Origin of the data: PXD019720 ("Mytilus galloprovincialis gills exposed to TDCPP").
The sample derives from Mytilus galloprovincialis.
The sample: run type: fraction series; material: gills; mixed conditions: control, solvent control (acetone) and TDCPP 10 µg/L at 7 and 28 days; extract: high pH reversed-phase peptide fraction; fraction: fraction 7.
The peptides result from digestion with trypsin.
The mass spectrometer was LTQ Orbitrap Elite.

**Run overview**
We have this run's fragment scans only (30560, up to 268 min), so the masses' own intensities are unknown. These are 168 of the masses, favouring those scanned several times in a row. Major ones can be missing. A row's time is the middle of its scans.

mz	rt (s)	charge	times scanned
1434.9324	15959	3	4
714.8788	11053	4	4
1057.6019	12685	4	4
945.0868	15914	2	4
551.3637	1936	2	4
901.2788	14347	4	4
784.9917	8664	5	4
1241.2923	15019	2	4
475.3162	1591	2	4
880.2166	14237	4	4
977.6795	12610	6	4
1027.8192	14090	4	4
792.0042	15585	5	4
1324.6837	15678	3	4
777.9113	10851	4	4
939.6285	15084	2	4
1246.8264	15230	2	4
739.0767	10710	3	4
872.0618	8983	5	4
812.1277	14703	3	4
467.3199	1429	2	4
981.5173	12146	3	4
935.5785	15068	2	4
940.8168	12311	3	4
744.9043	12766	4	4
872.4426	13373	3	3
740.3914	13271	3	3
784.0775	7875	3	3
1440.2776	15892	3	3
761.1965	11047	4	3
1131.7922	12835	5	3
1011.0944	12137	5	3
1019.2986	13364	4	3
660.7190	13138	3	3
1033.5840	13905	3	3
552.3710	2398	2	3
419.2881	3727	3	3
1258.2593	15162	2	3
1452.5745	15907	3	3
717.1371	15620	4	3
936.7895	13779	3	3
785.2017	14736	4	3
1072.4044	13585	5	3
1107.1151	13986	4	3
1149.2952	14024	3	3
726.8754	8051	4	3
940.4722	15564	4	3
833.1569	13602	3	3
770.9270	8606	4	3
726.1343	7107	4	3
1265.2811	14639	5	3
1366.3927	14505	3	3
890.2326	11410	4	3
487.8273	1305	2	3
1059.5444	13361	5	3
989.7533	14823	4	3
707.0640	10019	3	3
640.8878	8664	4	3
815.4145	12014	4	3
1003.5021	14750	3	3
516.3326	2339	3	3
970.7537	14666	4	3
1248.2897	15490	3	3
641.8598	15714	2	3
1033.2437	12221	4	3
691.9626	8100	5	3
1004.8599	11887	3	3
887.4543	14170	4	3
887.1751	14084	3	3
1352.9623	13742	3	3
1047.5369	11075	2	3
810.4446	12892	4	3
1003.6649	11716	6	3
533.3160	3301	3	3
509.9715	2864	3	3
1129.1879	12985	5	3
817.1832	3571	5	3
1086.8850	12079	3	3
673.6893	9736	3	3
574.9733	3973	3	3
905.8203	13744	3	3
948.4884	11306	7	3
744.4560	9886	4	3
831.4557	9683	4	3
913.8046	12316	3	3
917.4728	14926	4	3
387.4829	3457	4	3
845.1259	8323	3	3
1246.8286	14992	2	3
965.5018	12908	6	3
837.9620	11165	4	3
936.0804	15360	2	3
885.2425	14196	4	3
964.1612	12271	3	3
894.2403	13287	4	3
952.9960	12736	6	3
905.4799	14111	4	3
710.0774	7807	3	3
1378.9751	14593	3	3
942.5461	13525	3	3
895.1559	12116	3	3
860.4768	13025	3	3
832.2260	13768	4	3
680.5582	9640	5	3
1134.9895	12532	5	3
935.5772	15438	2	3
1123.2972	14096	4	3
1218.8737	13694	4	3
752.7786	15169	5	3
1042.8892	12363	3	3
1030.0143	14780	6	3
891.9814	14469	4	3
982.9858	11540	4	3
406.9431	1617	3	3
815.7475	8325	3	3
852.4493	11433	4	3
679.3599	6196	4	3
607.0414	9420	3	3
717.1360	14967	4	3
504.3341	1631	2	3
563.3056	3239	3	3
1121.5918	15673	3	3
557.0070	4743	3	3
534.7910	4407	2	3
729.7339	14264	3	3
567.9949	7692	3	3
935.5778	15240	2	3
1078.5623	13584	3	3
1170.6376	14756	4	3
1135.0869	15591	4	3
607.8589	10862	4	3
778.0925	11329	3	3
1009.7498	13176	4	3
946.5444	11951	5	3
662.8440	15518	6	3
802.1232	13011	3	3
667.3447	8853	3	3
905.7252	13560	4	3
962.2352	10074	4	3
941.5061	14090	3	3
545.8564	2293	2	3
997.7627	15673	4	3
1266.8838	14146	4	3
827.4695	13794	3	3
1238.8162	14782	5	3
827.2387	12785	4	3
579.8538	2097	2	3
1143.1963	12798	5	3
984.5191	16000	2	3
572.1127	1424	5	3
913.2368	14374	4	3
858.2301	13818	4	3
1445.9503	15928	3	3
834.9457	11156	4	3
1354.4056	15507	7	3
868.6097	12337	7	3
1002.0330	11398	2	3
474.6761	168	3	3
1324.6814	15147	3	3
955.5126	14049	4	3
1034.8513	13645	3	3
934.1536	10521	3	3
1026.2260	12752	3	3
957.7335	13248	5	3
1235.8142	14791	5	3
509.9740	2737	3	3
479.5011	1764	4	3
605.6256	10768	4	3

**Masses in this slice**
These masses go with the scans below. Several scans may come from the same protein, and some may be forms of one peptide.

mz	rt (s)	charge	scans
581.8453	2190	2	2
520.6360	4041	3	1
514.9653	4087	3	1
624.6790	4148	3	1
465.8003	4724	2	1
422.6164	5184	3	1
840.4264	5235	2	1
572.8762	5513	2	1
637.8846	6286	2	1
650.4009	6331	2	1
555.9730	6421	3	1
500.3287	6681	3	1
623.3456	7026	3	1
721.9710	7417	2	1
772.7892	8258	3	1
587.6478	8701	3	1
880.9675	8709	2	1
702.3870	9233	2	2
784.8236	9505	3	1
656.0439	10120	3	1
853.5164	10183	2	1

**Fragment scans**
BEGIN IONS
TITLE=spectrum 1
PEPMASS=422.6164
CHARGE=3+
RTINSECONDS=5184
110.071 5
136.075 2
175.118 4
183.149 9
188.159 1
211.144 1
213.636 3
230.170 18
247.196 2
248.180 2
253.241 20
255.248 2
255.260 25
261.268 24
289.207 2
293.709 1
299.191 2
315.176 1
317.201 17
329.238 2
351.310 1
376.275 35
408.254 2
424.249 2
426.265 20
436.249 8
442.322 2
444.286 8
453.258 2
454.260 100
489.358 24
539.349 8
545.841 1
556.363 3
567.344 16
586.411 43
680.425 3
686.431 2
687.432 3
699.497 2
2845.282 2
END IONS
Potential peptides:
  [TMT6plex]-SHILPIK[TMT6plex] - near certain
From: TLDc domain-containing protein (MGAL_10B052933, A0A8B6FSU5)
Labelled peaks: [(454.260, "b2"), (586.411, "y3"), (376.275, "y1"), (489.358, "y2"), (426.265, "a2"), (230.170, "whole tag"), (317.201, "b1"), (567.344, "b3"), (183.149, "internal LP-CO"), (436.249, "b2-H2O"), (539.349, "a3"), (110.071, "immonium H"), (680.425, "b4"), (289.207, "a1"), (699.497, "y4"), (211.144, "internal LP"), (293.709, "y3(2+)")]

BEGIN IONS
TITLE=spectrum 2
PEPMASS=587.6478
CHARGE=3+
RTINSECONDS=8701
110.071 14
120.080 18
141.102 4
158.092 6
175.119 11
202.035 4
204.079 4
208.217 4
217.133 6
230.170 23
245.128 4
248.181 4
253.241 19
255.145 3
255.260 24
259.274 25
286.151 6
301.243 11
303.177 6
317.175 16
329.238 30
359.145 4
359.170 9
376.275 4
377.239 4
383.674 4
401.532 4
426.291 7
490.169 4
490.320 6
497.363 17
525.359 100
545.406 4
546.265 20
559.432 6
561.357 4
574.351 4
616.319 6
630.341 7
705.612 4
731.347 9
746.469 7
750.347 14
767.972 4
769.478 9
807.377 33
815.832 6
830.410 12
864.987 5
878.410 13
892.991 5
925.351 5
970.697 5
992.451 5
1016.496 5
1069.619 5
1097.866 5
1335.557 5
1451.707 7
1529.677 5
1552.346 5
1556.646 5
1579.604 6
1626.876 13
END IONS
Potential peptides:
  [TMT6plex]-VPVPFNAGGFGGEQR - near certain
From: Uncharacterized protein (MGAL_10B009064, A0A8B6CV55)
Labelled peaks: [(525.359, "b3"), (807.377, "y8"), (329.238, "b1"), (230.170, "whole tag"), (546.265, "y5"), (120.080, "immonium F"), (497.363, "a3"), (750.347, "y7"), (878.410, "y9"), (301.243, "a1"), (175.119, "y1"), (359.170, "internal PFN"), (769.478, "b5"), (426.291, "b2"), (286.151, "y2-NH3"), (158.092, "y1-NH3"), (217.133, "internal PF-CO"), (303.177, "y2"), (992.451, "y10"), (245.128, "internal PF")]

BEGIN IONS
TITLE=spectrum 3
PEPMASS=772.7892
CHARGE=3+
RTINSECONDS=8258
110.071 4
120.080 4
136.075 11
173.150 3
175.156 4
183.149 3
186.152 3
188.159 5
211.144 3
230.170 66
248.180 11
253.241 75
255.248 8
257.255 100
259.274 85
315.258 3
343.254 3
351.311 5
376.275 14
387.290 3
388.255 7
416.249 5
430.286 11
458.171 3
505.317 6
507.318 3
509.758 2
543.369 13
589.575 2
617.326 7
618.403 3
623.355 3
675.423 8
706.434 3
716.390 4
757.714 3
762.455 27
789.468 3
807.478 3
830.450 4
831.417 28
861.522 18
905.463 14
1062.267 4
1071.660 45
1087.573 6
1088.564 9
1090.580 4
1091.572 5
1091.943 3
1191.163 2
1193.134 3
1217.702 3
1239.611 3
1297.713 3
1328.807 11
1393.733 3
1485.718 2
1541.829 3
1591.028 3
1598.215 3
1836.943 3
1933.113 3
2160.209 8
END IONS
Potential peptides:
  [TMT6plex]-WGGSVDGK[TMT6plex]PIVSGLEK[TMT6plex] - near certain
From: Telomerase protein component 1 (MGAL_10B058065, A0A8B6GUY8)
Labelled peaks: [(230.170, "whole tag"), (1071.660, "y8"), (831.417, "b6"), (762.455, "y5"), (861.522, "y6"), (376.275, "y1"), (675.423, "y4"), (617.326, "b4"), (388.255, "a1"), (505.317, "y2"), (416.249, "b1"), (716.390, "b5"), (618.403, "y3"), (623.355, "b8(2+)")]

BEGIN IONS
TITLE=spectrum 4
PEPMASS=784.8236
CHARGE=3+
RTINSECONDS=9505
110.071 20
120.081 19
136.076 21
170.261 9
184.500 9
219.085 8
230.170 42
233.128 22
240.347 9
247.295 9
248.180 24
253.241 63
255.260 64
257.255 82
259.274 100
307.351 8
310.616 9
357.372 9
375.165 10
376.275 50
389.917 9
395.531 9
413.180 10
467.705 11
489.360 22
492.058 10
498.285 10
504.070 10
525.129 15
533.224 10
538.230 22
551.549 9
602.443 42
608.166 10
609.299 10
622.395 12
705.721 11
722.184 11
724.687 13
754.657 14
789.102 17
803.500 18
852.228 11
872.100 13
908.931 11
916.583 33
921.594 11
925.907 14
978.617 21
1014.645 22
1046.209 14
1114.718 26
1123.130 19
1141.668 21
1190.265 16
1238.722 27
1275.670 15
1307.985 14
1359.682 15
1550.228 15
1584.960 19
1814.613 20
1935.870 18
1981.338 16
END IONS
Potential peptides:
  [TMT6plex]-K[TMT6plex]DTIVVPYGGYVIIK[TMT6plex] - very likely
From: Uncharacterized protein (MGAL_10B090613, A0A8B6CEQ5)
Labelled peaks: [(376.275, "y1"), (602.443, "y3"), (230.170, "whole tag"), (916.583, "b4"), (1238.722, "y9"), (1114.718, "b6"), (489.360, "y2"), (538.230, "internal PYGGY"), (978.617, "y7"), (136.076, "immonium Y"), (1141.668, "y8"), (803.500, "b3"), (921.594, "y6"), (375.165, "internal PYGG")]

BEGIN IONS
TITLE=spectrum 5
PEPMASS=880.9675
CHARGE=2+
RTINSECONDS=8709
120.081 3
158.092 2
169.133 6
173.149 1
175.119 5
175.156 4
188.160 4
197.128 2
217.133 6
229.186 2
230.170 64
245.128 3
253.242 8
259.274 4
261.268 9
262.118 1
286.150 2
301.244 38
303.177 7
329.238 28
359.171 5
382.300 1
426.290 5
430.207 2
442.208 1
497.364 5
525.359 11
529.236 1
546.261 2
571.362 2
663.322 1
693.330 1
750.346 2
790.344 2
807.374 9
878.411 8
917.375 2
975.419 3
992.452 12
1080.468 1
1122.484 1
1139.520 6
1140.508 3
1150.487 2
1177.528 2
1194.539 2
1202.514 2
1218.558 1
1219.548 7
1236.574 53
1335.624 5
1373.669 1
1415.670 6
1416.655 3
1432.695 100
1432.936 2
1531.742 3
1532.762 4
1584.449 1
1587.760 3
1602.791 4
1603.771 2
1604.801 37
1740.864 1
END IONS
Same neutral mass as scan 2, in a different charge state and at about the same time. Recurring here: scan 2's b3, y1, y2, y5, y7, y8, y9 and y10.
Potential peptides:
  [TMT6plex]-VPVPFNAGGFGGEQR - near certain
From: Uncharacterized protein (MGAL_10B009064, A0A8B6CV55)
Labelled peaks: [(1432.695, "y14"), (230.170, "whole tag"), (1236.574, "y12"), (301.244, "a1"), (329.238, "b1"), (992.452, "y10"), (525.359, "b3"), (807.374, "y8"), (878.411, "y9"), (1219.548, "y12-NH3"), (303.177, "y2"), (217.133, "internal PF-CO"), (1139.520, "y11"), (169.133, "internal PV-CO"), (1415.670, "y14-NH3"), (426.290, "b2"), (359.171, "internal PFN"), (175.119, "y1"), (497.364, "a3"), (245.128, "internal PF"), (975.419, "y10-NH3"), (120.081, "immonium F"), (750.346, "y7"), (546.261, "y5"), (158.092, "y1-NH3"), (430.207, "internal PFNA"), (286.150, "y2-NH3"), (197.128, "internal PV"), (790.344, "y8-NH3"), (1218.558, "y12-H2O"), (693.330, "y6"), (262.118, "internal FN"), (529.236, "y5-NH3")]

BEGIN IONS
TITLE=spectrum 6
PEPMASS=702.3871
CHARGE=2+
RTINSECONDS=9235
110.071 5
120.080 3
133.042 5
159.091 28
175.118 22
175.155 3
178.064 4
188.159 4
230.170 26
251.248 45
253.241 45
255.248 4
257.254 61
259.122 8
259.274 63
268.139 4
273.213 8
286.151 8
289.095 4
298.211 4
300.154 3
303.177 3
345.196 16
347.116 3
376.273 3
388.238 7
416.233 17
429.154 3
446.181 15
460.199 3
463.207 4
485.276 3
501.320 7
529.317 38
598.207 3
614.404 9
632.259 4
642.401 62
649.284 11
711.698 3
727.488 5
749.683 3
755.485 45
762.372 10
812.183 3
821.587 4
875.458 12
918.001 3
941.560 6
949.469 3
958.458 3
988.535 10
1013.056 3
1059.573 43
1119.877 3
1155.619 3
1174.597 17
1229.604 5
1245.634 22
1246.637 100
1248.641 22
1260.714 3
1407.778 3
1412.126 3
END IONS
Potential peptides:
  [TMT6plex]-DALLLWC[Carbamidomethyl]QR - near certain
From: Spectrin beta (MGAL_10B018928, A0A8B6F9T9)
Labelled peaks: [(642.401, "b4"), (755.485, "b5"), (1059.573, "y8"), (529.317, "b3"), (159.091, "immonium W"), (230.170, "whole tag"), (175.118, "y1"), (416.233, "b2"), (345.196, "b1"), (446.181, "y3-NH3"), (875.458, "y6"), (649.284, "y4"), (988.535, "y7"), (762.372, "y5"), (614.404, "a4"), (286.151, "y2-NH3"), (388.238, "a2"), (501.320, "a3"), (941.560, "b6"), (133.042, "immonium C(cam)"), (727.488, "a5"), (289.095, "internal C[Carbamidomethyl]Q"), (632.259, "y4-NH3"), (298.211, "internal ALL"), (463.207, "y3"), (303.177, "y2"), (347.116, "internal WC[Carbamidomethyl]"), (460.199, "internal LWC[Carbamidomethyl]")]

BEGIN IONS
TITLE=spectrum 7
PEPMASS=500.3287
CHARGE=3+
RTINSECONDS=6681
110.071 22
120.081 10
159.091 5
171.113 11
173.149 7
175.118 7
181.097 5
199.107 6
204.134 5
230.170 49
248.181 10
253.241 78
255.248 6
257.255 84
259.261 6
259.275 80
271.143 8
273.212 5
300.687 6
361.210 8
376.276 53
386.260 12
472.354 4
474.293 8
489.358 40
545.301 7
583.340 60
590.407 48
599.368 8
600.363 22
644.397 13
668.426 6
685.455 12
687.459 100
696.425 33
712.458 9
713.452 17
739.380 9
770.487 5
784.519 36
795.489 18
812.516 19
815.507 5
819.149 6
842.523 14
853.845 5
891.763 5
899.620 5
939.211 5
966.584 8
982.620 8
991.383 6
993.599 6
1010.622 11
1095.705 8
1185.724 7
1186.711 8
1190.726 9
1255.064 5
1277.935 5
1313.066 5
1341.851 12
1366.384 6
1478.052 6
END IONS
Potential peptides:
  [TMT6plex]-VRDIVPTLK[TMT6plex] - near certain
From: 2-hydroxyacyl-CoA lyase 2 (MGAL_10B059971, A0A8B6GU83)
Labelled peaks: [(687.459, "y4"), (583.340, "b3-NH3"), (376.276, "y1"), (230.170, "whole tag"), (590.407, "y3"), (489.358, "y2"), (784.519, "a5"), (696.425, "b4-NH3"), (600.363, "b3"), (812.516, "b5"), (795.489, "b5-NH3"), (713.452, "b4"), (685.455, "a4"), (1010.622, "b7"), (982.620, "a7"), (993.599, "b7-NH3"), (300.687, "b3(2+)"), (899.620, "y6")]

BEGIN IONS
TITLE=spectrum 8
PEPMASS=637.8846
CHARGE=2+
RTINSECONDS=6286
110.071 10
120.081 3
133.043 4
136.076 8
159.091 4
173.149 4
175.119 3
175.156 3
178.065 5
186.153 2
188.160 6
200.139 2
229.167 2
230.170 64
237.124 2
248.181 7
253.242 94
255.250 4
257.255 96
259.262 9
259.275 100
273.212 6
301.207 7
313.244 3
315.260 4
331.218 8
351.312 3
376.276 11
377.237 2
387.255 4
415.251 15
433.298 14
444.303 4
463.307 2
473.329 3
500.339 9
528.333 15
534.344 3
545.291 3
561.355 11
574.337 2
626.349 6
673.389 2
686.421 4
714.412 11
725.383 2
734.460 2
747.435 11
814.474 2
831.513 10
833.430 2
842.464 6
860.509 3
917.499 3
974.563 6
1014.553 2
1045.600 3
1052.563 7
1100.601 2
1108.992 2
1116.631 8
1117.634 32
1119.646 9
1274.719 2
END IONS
Potential peptides:
  [TMT6plex]-ANLWQGK[TMT6plex] - near certain
From: Sulfatase-modifying factor enzyme-like domain-containing protein (MGAL_10B075288, A0A8B6D9H6)
Labelled peaks: [(230.170, "whole tag"), (528.333, "b3"), (415.251, "b2"), (433.298, "y2"), (376.276, "y1"), (561.355, "y3"), (747.435, "y4"), (714.412, "b4"), (500.339, "a3"), (301.207, "b1"), (842.464, "b5"), (273.212, "a1"), (974.563, "y6"), (686.421, "a4"), (159.091, "immonium W"), (387.255, "a2"), (814.474, "a5")]

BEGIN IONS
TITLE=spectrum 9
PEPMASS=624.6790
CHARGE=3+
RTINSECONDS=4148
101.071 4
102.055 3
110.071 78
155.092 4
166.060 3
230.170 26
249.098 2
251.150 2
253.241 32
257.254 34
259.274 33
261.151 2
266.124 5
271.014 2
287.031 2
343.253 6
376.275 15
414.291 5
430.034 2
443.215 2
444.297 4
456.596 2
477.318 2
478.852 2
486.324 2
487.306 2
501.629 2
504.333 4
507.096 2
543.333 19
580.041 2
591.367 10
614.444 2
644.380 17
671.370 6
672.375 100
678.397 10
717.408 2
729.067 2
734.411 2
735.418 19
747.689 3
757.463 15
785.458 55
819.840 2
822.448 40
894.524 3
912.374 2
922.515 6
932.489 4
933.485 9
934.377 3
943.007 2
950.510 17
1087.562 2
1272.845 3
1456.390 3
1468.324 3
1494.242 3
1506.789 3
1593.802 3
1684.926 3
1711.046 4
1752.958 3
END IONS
Potential peptides:
  [TMT6plex]-LAEEIHQSGSSQK[TMT6plex] - near certain
From: Spectrin beta (MGAL_10B018928, A0A8B6F9T9)
Labelled peaks: [(672.375, "b4"), (110.071, "immonium H"), (785.458, "b5"), (822.448, "y6"), (230.170, "whole tag"), (735.418, "y5"), (543.333, "b3"), (950.510, "y7"), (644.380, "a4"), (757.463, "a5"), (376.275, "y1"), (591.367, "y3"), (678.397, "y4"), (933.485, "y7-NH3"), (343.253, "b1"), (922.515, "b6"), (266.124, "internal HQ"), (414.291, "b2"), (504.333, "y2"), (932.489, "y7-H2O"), (101.071, "immonium Q"), (102.055, "immonium E"), (894.524, "a6"), (1087.562, "y8"), (487.306, "y2-NH3"), (486.324, "y2-H2O"), (717.408, "y5-H2O"), (443.215, "internal AEEI"), (251.150, "internal IH")]

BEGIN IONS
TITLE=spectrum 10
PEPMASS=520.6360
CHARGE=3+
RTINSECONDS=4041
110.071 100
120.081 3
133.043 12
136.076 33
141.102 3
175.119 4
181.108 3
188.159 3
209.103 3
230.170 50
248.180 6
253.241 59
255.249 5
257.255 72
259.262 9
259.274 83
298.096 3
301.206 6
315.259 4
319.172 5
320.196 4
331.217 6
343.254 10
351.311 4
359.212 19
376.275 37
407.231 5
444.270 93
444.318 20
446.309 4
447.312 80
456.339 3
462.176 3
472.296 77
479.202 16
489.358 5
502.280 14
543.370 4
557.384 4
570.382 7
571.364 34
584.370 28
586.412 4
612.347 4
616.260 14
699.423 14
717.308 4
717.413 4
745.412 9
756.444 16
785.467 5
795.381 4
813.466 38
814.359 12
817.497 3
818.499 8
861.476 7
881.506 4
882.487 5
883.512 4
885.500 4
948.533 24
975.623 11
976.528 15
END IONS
Potential peptides:
  [TMT6plex]-ELVQGGYHAK[TMT6plex] - near certain
From: Spectrin beta (MGAL_10B018928, A0A8B6F9T9)
Labelled peaks: [(110.071, "immonium H"), (447.312, "y2"), (472.296, "b2"), (230.170, "whole tag"), (813.466, "b6"), (376.275, "y1"), (571.364, "b3"), (136.076, "immonium Y"), (584.370, "y3"), (948.533, "a7"), (359.212, "b1"), (756.444, "b5"), (976.528, "b7"), (699.423, "b4"), (861.476, "y6"), (331.217, "a1"), (785.467, "a6"), (543.370, "a3"), (209.103, "internal HA"), (181.108, "internal HA-CO")]

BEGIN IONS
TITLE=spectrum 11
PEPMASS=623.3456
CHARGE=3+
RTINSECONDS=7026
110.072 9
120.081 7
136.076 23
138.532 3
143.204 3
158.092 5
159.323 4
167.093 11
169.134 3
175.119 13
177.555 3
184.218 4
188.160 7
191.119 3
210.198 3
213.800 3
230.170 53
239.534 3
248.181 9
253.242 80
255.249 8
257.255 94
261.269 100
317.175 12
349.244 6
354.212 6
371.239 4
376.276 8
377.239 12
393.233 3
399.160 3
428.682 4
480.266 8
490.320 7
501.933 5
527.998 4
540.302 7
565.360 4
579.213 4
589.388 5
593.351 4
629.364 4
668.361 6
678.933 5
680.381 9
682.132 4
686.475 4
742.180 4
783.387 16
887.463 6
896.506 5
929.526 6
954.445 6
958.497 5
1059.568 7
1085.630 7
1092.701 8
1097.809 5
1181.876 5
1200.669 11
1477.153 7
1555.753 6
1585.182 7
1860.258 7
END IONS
Potential peptides:
  [TMT6plex]-FYQN[Deamidated]GNWK[TMT6plex]PVR - near certain
From: TLDc domain-containing protein (MGAL_10B052933, A0A8B6FSU5)
Labelled peaks: [(230.170, "whole tag"), (136.076, "immonium Y"), (783.387, "b4"), (175.119, "y1"), (377.239, "b1"), (1200.669, "y8"), (540.302, "b2"), (120.081, "immonium F"), (349.244, "a1"), (668.361, "b3"), (354.212, "y3-NH3"), (954.445, "b6"), (158.092, "y1-NH3"), (371.239, "y3")]

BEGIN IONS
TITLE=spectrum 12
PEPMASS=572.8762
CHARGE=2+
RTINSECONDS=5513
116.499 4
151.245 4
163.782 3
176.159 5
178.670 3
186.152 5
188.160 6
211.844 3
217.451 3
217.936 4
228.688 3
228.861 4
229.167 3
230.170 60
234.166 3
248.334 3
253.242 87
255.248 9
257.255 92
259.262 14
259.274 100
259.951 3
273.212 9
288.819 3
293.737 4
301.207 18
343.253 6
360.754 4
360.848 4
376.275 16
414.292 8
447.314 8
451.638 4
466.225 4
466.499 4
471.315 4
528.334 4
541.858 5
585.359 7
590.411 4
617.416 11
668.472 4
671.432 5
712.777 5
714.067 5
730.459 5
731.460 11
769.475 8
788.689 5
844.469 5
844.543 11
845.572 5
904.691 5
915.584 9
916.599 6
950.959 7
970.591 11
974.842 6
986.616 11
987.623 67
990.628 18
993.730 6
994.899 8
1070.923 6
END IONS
Potential peptides:
  [TMT6plex]-ALNGLAK[TMT6plex] - likely
From: Spectrin beta (MGAL_10B018928, A0A8B6F9T9), if the peptide is right
Labelled peaks: [(230.170, "whole tag"), (301.207, "b1"), (376.275, "y1"), (731.460, "y5"), (617.416, "y4"), (844.543, "y6"), (273.212, "a1"), (769.475, "b6"), (414.292, "b2"), (447.314, "y2"), (585.359, "b4"), (528.334, "b3")]

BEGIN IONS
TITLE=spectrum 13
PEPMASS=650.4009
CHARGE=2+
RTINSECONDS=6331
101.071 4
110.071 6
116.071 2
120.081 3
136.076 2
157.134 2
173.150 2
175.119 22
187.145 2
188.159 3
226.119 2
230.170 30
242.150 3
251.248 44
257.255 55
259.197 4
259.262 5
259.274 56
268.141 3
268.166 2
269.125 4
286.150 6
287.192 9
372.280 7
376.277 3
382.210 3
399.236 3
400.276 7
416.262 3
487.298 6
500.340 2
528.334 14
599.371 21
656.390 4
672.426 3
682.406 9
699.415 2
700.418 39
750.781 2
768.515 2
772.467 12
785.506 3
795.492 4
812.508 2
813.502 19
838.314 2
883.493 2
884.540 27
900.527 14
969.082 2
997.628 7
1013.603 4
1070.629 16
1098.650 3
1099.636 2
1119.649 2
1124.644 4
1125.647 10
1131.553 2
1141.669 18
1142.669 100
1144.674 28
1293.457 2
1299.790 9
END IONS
Potential peptides:
  [TMT6plex]-GLQATIALQR - near certain
From: Spectrin beta (MGAL_10B018928, A0A8B6F9T9)
Labelled peaks: [(700.418, "b5"), (230.170, "whole tag"), (884.540, "b7"), (175.119, "y1"), (599.371, "b4"), (813.502, "b6"), (528.334, "b3"), (900.527, "y8"), (772.467, "y7"), (682.406, "b5-H2O"), (287.192, "b1"), (1299.790, "precursor"), (400.276, "b2"), (997.628, "b8"), (372.280, "a2"), (286.150, "y2-NH3"), (487.298, "y4"), (1013.603, "y9"), (101.071, "immonium Q"), (259.197, "a1"), (795.492, "b6-H2O"), (399.236, "y3-NH3"), (672.426, "a5"), (416.262, "y3"), (785.506, "a6"), (500.340, "a3"), (883.493, "y8-NH3")]

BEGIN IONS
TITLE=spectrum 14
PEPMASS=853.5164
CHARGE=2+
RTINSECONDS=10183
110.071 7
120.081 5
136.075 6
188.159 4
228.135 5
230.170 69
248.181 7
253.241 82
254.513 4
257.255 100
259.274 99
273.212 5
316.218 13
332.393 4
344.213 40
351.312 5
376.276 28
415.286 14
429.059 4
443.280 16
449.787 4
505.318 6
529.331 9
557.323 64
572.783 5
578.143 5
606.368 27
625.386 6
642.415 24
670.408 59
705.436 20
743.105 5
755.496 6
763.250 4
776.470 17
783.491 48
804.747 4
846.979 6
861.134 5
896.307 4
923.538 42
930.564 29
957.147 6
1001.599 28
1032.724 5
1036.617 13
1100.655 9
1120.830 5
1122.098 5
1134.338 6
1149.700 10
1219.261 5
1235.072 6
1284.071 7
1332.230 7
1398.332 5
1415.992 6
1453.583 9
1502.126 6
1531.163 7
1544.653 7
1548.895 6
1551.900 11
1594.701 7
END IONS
Potential peptides:
  [TMT6plex]-NVNLIFAVTEK[TMT6plex] - near certain
From: Integrin beta (MGAL_10B081460, A0A8B6DS00)
Labelled peaks: [(230.170, "whole tag"), (557.323, "b3"), (670.408, "b4"), (783.491, "b5"), (923.538, "y6"), (344.213, "b1"), (930.564, "b6"), (1001.599, "b7"), (376.276, "y1"), (606.368, "y3"), (642.415, "a4"), (705.436, "y4"), (776.470, "y5"), (443.280, "b2"), (415.286, "a2"), (1036.617, "y7"), (316.218, "a1"), (1149.700, "y8"), (1100.655, "b8"), (529.331, "a3"), (755.496, "a5"), (505.318, "y2"), (120.081, "immonium F"), (228.135, "internal NL")]

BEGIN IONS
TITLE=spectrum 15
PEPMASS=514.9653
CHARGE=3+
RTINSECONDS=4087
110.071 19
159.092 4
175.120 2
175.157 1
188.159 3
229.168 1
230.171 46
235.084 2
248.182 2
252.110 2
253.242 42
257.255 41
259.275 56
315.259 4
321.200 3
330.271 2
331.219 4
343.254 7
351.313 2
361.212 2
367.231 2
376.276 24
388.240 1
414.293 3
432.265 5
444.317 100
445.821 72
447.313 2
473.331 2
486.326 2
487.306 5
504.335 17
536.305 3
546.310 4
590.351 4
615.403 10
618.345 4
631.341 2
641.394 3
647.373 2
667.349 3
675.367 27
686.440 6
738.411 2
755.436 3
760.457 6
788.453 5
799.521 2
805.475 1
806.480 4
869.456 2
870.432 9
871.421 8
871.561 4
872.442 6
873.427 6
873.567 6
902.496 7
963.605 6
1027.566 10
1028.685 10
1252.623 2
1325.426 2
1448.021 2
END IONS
Potential peptides:
  [TMT6plex]-TTWGINHQK[TMT6plex] - near certain
From: Heterogeneous nuclear ribonucleoprotein U-like protein 1 (MGAL_10B019749, A0A8B6CXJ9)
Labelled peaks: [(230.171, "whole tag"), (675.367, "b4"), (376.276, "y1"), (110.071, "immonium H"), (504.335, "y2"), (902.496, "b6"), (760.457, "a5"), (432.265, "b2"), (487.306, "y2-NH3"), (788.453, "b5"), (618.345, "b3"), (590.351, "a3"), (159.092, "immonium W"), (331.219, "b1"), (321.200, "y3(2+)"), (641.394, "y3"), (755.436, "y4"), (647.373, "a4"), (486.326, "y2-H2O"), (738.411, "y4-NH3")]

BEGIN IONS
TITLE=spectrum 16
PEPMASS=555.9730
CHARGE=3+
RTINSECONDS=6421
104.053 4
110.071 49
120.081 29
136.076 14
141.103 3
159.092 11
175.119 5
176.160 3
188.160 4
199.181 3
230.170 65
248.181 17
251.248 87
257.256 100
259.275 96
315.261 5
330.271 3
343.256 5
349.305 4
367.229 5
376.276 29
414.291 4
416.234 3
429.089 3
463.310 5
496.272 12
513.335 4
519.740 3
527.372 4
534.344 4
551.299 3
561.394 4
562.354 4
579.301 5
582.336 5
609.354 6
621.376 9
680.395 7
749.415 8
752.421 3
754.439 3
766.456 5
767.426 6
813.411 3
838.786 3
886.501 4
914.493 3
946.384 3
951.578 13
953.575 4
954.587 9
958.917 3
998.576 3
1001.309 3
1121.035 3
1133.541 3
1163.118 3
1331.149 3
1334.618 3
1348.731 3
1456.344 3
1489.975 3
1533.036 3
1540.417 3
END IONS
Potential peptides:
  [TMT6plex]-HELASFMSASK[TMT6plex] - near certain
From: alanine transaminase (MGAL_10B047857, A0A8B6EIW3)
Labelled peaks: [(230.170, "whole tag"), (110.071, "immonium H"), (376.276, "y1"), (120.081, "immonium F"), (496.272, "b2"), (621.376, "y4"), (749.415, "b5-H2O"), (680.395, "b4"), (767.426, "b5"), (609.354, "b3"), (463.310, "y2"), (367.229, "b1"), (534.344, "y3"), (104.053, "immonium M"), (886.501, "a6"), (914.493, "b6"), (752.421, "y5")]

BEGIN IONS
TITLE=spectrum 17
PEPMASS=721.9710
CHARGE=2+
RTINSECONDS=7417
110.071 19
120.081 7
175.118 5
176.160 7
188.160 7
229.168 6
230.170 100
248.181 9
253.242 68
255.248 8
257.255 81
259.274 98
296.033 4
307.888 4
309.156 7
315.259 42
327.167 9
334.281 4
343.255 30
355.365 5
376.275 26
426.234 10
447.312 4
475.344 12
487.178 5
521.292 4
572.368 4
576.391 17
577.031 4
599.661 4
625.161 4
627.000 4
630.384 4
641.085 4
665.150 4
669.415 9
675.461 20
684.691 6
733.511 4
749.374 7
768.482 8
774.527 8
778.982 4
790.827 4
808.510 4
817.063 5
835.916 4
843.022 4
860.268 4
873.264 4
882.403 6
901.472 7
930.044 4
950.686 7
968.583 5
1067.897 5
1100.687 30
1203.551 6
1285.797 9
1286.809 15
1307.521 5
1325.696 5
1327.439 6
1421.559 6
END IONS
Potential peptides:
  [TMT6plex]-LPTQVVTVK[TMT6plex] - near certain
From: Sacsin/Nov domain-containing protein (MGAL_10B040187, A0A8B6FE61)
Labelled peaks: [(230.170, "whole tag"), (315.259, "a1"), (1100.687, "y8"), (343.255, "b1"), (376.275, "y1"), (675.461, "y4"), (576.391, "y3"), (475.344, "y2"), (426.234, "internal PTQV"), (327.167, "internal PTQ"), (669.415, "b4"), (768.482, "b5"), (774.527, "y5"), (309.156, "internal PTQ-H2O")]

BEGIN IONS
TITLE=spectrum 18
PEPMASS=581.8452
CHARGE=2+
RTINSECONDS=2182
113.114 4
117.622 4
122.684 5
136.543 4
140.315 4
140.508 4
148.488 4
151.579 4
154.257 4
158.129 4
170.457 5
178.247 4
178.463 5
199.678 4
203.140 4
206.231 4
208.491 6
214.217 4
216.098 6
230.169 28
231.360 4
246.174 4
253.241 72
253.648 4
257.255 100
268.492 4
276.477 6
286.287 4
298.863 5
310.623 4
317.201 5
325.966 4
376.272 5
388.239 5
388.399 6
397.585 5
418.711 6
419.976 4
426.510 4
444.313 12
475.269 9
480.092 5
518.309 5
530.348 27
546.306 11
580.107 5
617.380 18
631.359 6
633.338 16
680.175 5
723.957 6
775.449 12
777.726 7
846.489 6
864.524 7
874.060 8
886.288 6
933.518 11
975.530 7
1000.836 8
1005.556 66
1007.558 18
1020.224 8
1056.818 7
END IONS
Potential peptides:
  [TMT6plex]-SASASPGK[TMT6plex] - near certain
From: DUF5641 domain-containing protein (MGAL_10B025813, A0A8B6CWU1)
Labelled peaks: [(230.169, "whole tag"), (530.348, "y3"), (617.380, "y4"), (633.338, "b5"), (775.449, "y6"), (546.306, "b4"), (475.269, "b3"), (846.489, "y7"), (317.201, "b1"), (518.309, "a4"), (388.239, "b2"), (376.272, "y1")]

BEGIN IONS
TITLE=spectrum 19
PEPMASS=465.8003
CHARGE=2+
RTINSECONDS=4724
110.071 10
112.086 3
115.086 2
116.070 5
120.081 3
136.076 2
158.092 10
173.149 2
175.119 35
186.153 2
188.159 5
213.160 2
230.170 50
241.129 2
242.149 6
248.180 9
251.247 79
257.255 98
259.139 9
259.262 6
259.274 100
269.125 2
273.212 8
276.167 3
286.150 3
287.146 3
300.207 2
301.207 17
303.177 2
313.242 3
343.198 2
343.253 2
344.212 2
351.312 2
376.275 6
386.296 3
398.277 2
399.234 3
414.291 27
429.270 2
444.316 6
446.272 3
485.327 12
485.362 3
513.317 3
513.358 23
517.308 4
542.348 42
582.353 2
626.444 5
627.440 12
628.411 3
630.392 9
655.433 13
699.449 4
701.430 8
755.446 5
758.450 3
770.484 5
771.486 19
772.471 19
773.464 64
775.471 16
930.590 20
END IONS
Potential peptides:
  [TMT6plex]-ALAGLTR - very likely
From: Acyl-CoA dehydrogenase family member 10 (MGAL_10B017474, A0A8B6GBP5)
Labelled peaks: [(230.170, "whole tag"), (542.348, "b4"), (175.119, "y1"), (414.291, "b2"), (930.590, "precursor"), (301.207, "b1"), (655.433, "b5"), (485.327, "b3"), (627.440, "a5"), (158.092, "y1-NH3"), (259.139, "y2-NH3"), (630.392, "y6"), (273.212, "a1"), (242.149, "internal LAG"), (517.308, "y5"), (112.086, "immonium R-NH3"), (386.296, "a2"), (446.272, "y4"), (276.167, "y2"), (343.198, "internal AGLT")]

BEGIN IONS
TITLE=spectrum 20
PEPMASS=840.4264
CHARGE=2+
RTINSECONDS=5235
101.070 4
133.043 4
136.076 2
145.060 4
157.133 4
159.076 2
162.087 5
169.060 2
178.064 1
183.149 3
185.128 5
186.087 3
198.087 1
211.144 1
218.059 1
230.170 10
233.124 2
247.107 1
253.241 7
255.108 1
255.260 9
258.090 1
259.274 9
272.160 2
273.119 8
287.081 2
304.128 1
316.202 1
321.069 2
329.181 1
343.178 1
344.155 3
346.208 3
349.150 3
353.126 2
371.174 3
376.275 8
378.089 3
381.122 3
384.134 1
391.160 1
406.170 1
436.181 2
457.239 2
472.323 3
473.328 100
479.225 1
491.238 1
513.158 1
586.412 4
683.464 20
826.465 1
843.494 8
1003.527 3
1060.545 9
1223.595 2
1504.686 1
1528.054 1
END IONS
Potential peptides:
  LASGQYGC[Carbamidomethyl]C[Carbamidomethyl]PIPK[TMT6plex] - near certain
From: Granulins domain-containing protein (MGAL_10B073416, A0A8B6EV71)
Labelled peaks: [(473.328, "y2"), (683.464, "y4"), (230.170, "whole tag"), (1060.545, "y7"), (273.119, "internal SGQ"), (843.494, "y5"), (376.275, "y1"), (185.128, "b2"), (101.070, "immonium Q"), (133.043, "immonium C(cam)"), (586.412, "y3"), (157.133, "a2"), (145.060, "internal SG"), (381.122, "internal YGC[Carbamidomethyl]"), (344.155, "internal ASGQ"), (371.174, "internal C[Carbamidomethyl]PI"), (186.087, "internal GQ"), (1003.527, "y6"), (183.149, "internal PI-CO"), (349.150, "internal GQY"), (378.089, "internal GC[Carbamidomethyl]C[Carbamidomethyl]"), (159.076, "internal AS"), (321.069, "internal C[Carbamidomethyl]C[Carbamidomethyl]"), (136.076, "immonium Y"), (272.160, "b3"), (436.181, "internal SGQY"), (457.239, "b5"), (218.059, "internal GC[Carbamidomethyl]"), (258.090, "internal C[Carbamidomethyl]P"), (211.144, "internal PI"), (406.170, "internal GQYG"), (826.465, "y5-NH3"), (255.108, "internal SGQ-H2O"), (329.181, "b4")]

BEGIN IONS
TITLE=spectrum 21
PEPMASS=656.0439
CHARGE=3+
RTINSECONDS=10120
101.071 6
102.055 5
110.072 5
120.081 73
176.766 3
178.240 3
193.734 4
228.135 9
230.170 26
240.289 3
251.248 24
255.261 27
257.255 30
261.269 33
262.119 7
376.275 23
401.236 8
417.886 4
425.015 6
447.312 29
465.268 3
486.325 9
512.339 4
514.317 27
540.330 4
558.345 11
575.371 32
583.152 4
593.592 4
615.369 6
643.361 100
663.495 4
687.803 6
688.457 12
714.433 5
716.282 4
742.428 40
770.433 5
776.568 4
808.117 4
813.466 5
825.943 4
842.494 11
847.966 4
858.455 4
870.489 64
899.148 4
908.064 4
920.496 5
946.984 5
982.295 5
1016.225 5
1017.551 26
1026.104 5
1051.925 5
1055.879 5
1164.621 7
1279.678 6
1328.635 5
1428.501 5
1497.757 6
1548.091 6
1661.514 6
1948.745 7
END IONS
Potential peptides:
  [TMT6plex]-GNIEVQFFNIQAK[TMT6plex] - near certain
From: Spectrin beta (MGAL_10B018928, A0A8B6F9T9)
Labelled peaks: [(643.361, "b4"), (120.081, "immonium F"), (870.489, "b6"), (742.428, "b5"), (575.371, "y3"), (447.312, "y2"), (514.317, "b3"), (230.170, "whole tag"), (1017.551, "b7"), (376.275, "y1"), (688.457, "y4"), (558.345, "y3-NH3"), (842.494, "a6"), (486.325, "a3"), (228.135, "internal NI"), (401.236, "b2"), (262.119, "internal FN"), (1164.621, "b8"), (615.369, "a4"), (101.071, "immonium Q"), (102.055, "immonium E"), (714.433, "a5")]

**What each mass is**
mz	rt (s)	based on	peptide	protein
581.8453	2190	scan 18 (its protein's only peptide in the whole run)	[TMT6plex]-SASASPGK[TMT6plex]	DUF5641 domain-containing protein (A0A8B6CWU1) (rests on one peptide)
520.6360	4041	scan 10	[TMT6plex]-ELVQGGYHAK[TMT6plex]	Spectrin beta (A0A8B6F9T9)
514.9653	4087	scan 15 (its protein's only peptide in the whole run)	[TMT6plex]-TTWGINHQK[TMT6plex]	Heterogeneous nuclear ribonucleoprotein U-like protein 1 (A0A8B6CXJ9) (rests on one peptide)
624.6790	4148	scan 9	[TMT6plex]-LAEEIHQSGSSQK[TMT6plex]	Spectrin beta (A0A8B6F9T9)
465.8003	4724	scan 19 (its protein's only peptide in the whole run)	[TMT6plex]-ALAGLTR	Acyl-CoA dehydrogenase family member 10 (A0A8B6GBP5) (rests on one peptide)
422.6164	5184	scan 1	[TMT6plex]-SHILPIK[TMT6plex]	TLDc domain-containing protein (A0A8B6FSU5)
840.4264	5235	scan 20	LASGQYGC[Carbamidomethyl]C[Carbamidomethyl]PIPK[TMT6plex]	Granulins domain-containing protein (A0A8B6EV71)
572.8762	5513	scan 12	[TMT6plex]-ALNGLAK[TMT6plex] (uncertain)	Spectrin beta (A0A8B6F9T9), if the peptide is right
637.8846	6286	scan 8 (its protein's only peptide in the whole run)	[TMT6plex]-ANLWQGK[TMT6plex]	Sulfatase-modifying factor enzyme-like domain-containing protein (A0A8B6D9H6) (rests on one peptide)
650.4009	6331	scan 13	[TMT6plex]-GLQATIALQR	Spectrin beta (A0A8B6F9T9)
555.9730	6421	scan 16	[TMT6plex]-HELASFMSASK[TMT6plex]	alanine transaminase (A0A8B6EIW3)
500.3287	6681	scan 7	[TMT6plex]-VRDIVPTLK[TMT6plex]	2-hydroxyacyl-CoA lyase 2 (A0A8B6GU83)
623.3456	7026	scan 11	[TMT6plex]-FYQN[Deamidated]GNWK[TMT6plex]PVR	TLDc domain-containing protein (A0A8B6FSU5)
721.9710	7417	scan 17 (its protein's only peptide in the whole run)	[TMT6plex]-LPTQVVTVK[TMT6plex]	Sacsin/Nov domain-containing protein (A0A8B6FE61) (rests on one peptide)
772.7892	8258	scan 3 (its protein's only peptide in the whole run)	[TMT6plex]-WGGSVDGK[TMT6plex]PIVSGLEK[TMT6plex]	Telomerase protein component 1 (A0A8B6GUY8) (rests on one peptide)
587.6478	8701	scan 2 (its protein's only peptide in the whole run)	[TMT6plex]-VPVPFNAGGFGGEQR	Uncharacterized protein (A0A8B6CV55) (rests on one peptide)
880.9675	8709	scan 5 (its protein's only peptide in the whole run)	[TMT6plex]-VPVPFNAGGFGGEQR	Uncharacterized protein (A0A8B6CV55) (rests on one peptide)
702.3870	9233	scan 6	[TMT6plex]-DALLLWC[Carbamidomethyl]QR	Spectrin beta (A0A8B6F9T9)
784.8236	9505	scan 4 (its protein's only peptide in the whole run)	[TMT6plex]-K[TMT6plex]DTIVVPYGGYVIIK[TMT6plex]	Uncharacterized protein (A0A8B6CEQ5) (rests on one peptide)
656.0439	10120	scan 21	[TMT6plex]-GNIEVQFFNIQAK[TMT6plex]	Spectrin beta (A0A8B6F9T9)
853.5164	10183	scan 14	[TMT6plex]-NVNLIFAVTEK[TMT6plex]	Integrin beta (A0A8B6DS00)

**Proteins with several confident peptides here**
- Scans 1 and 11: 2 peptides of TLDc domain-containing protein (MGAL_10B052933, A0A8B6FSU5). These scans cover residues 86-96 and 413-419 of its 469 residues.
- Scans 6, 9, 10, 13 and 21: 5 peptides of Spectrin beta (MGAL_10B018928, A0A8B6F9T9). These scans cover residues 194-202, 377-389, 504-513, 1014-1026 and 1089-1098 of its 2377 residues. Scan 12 may belong here too.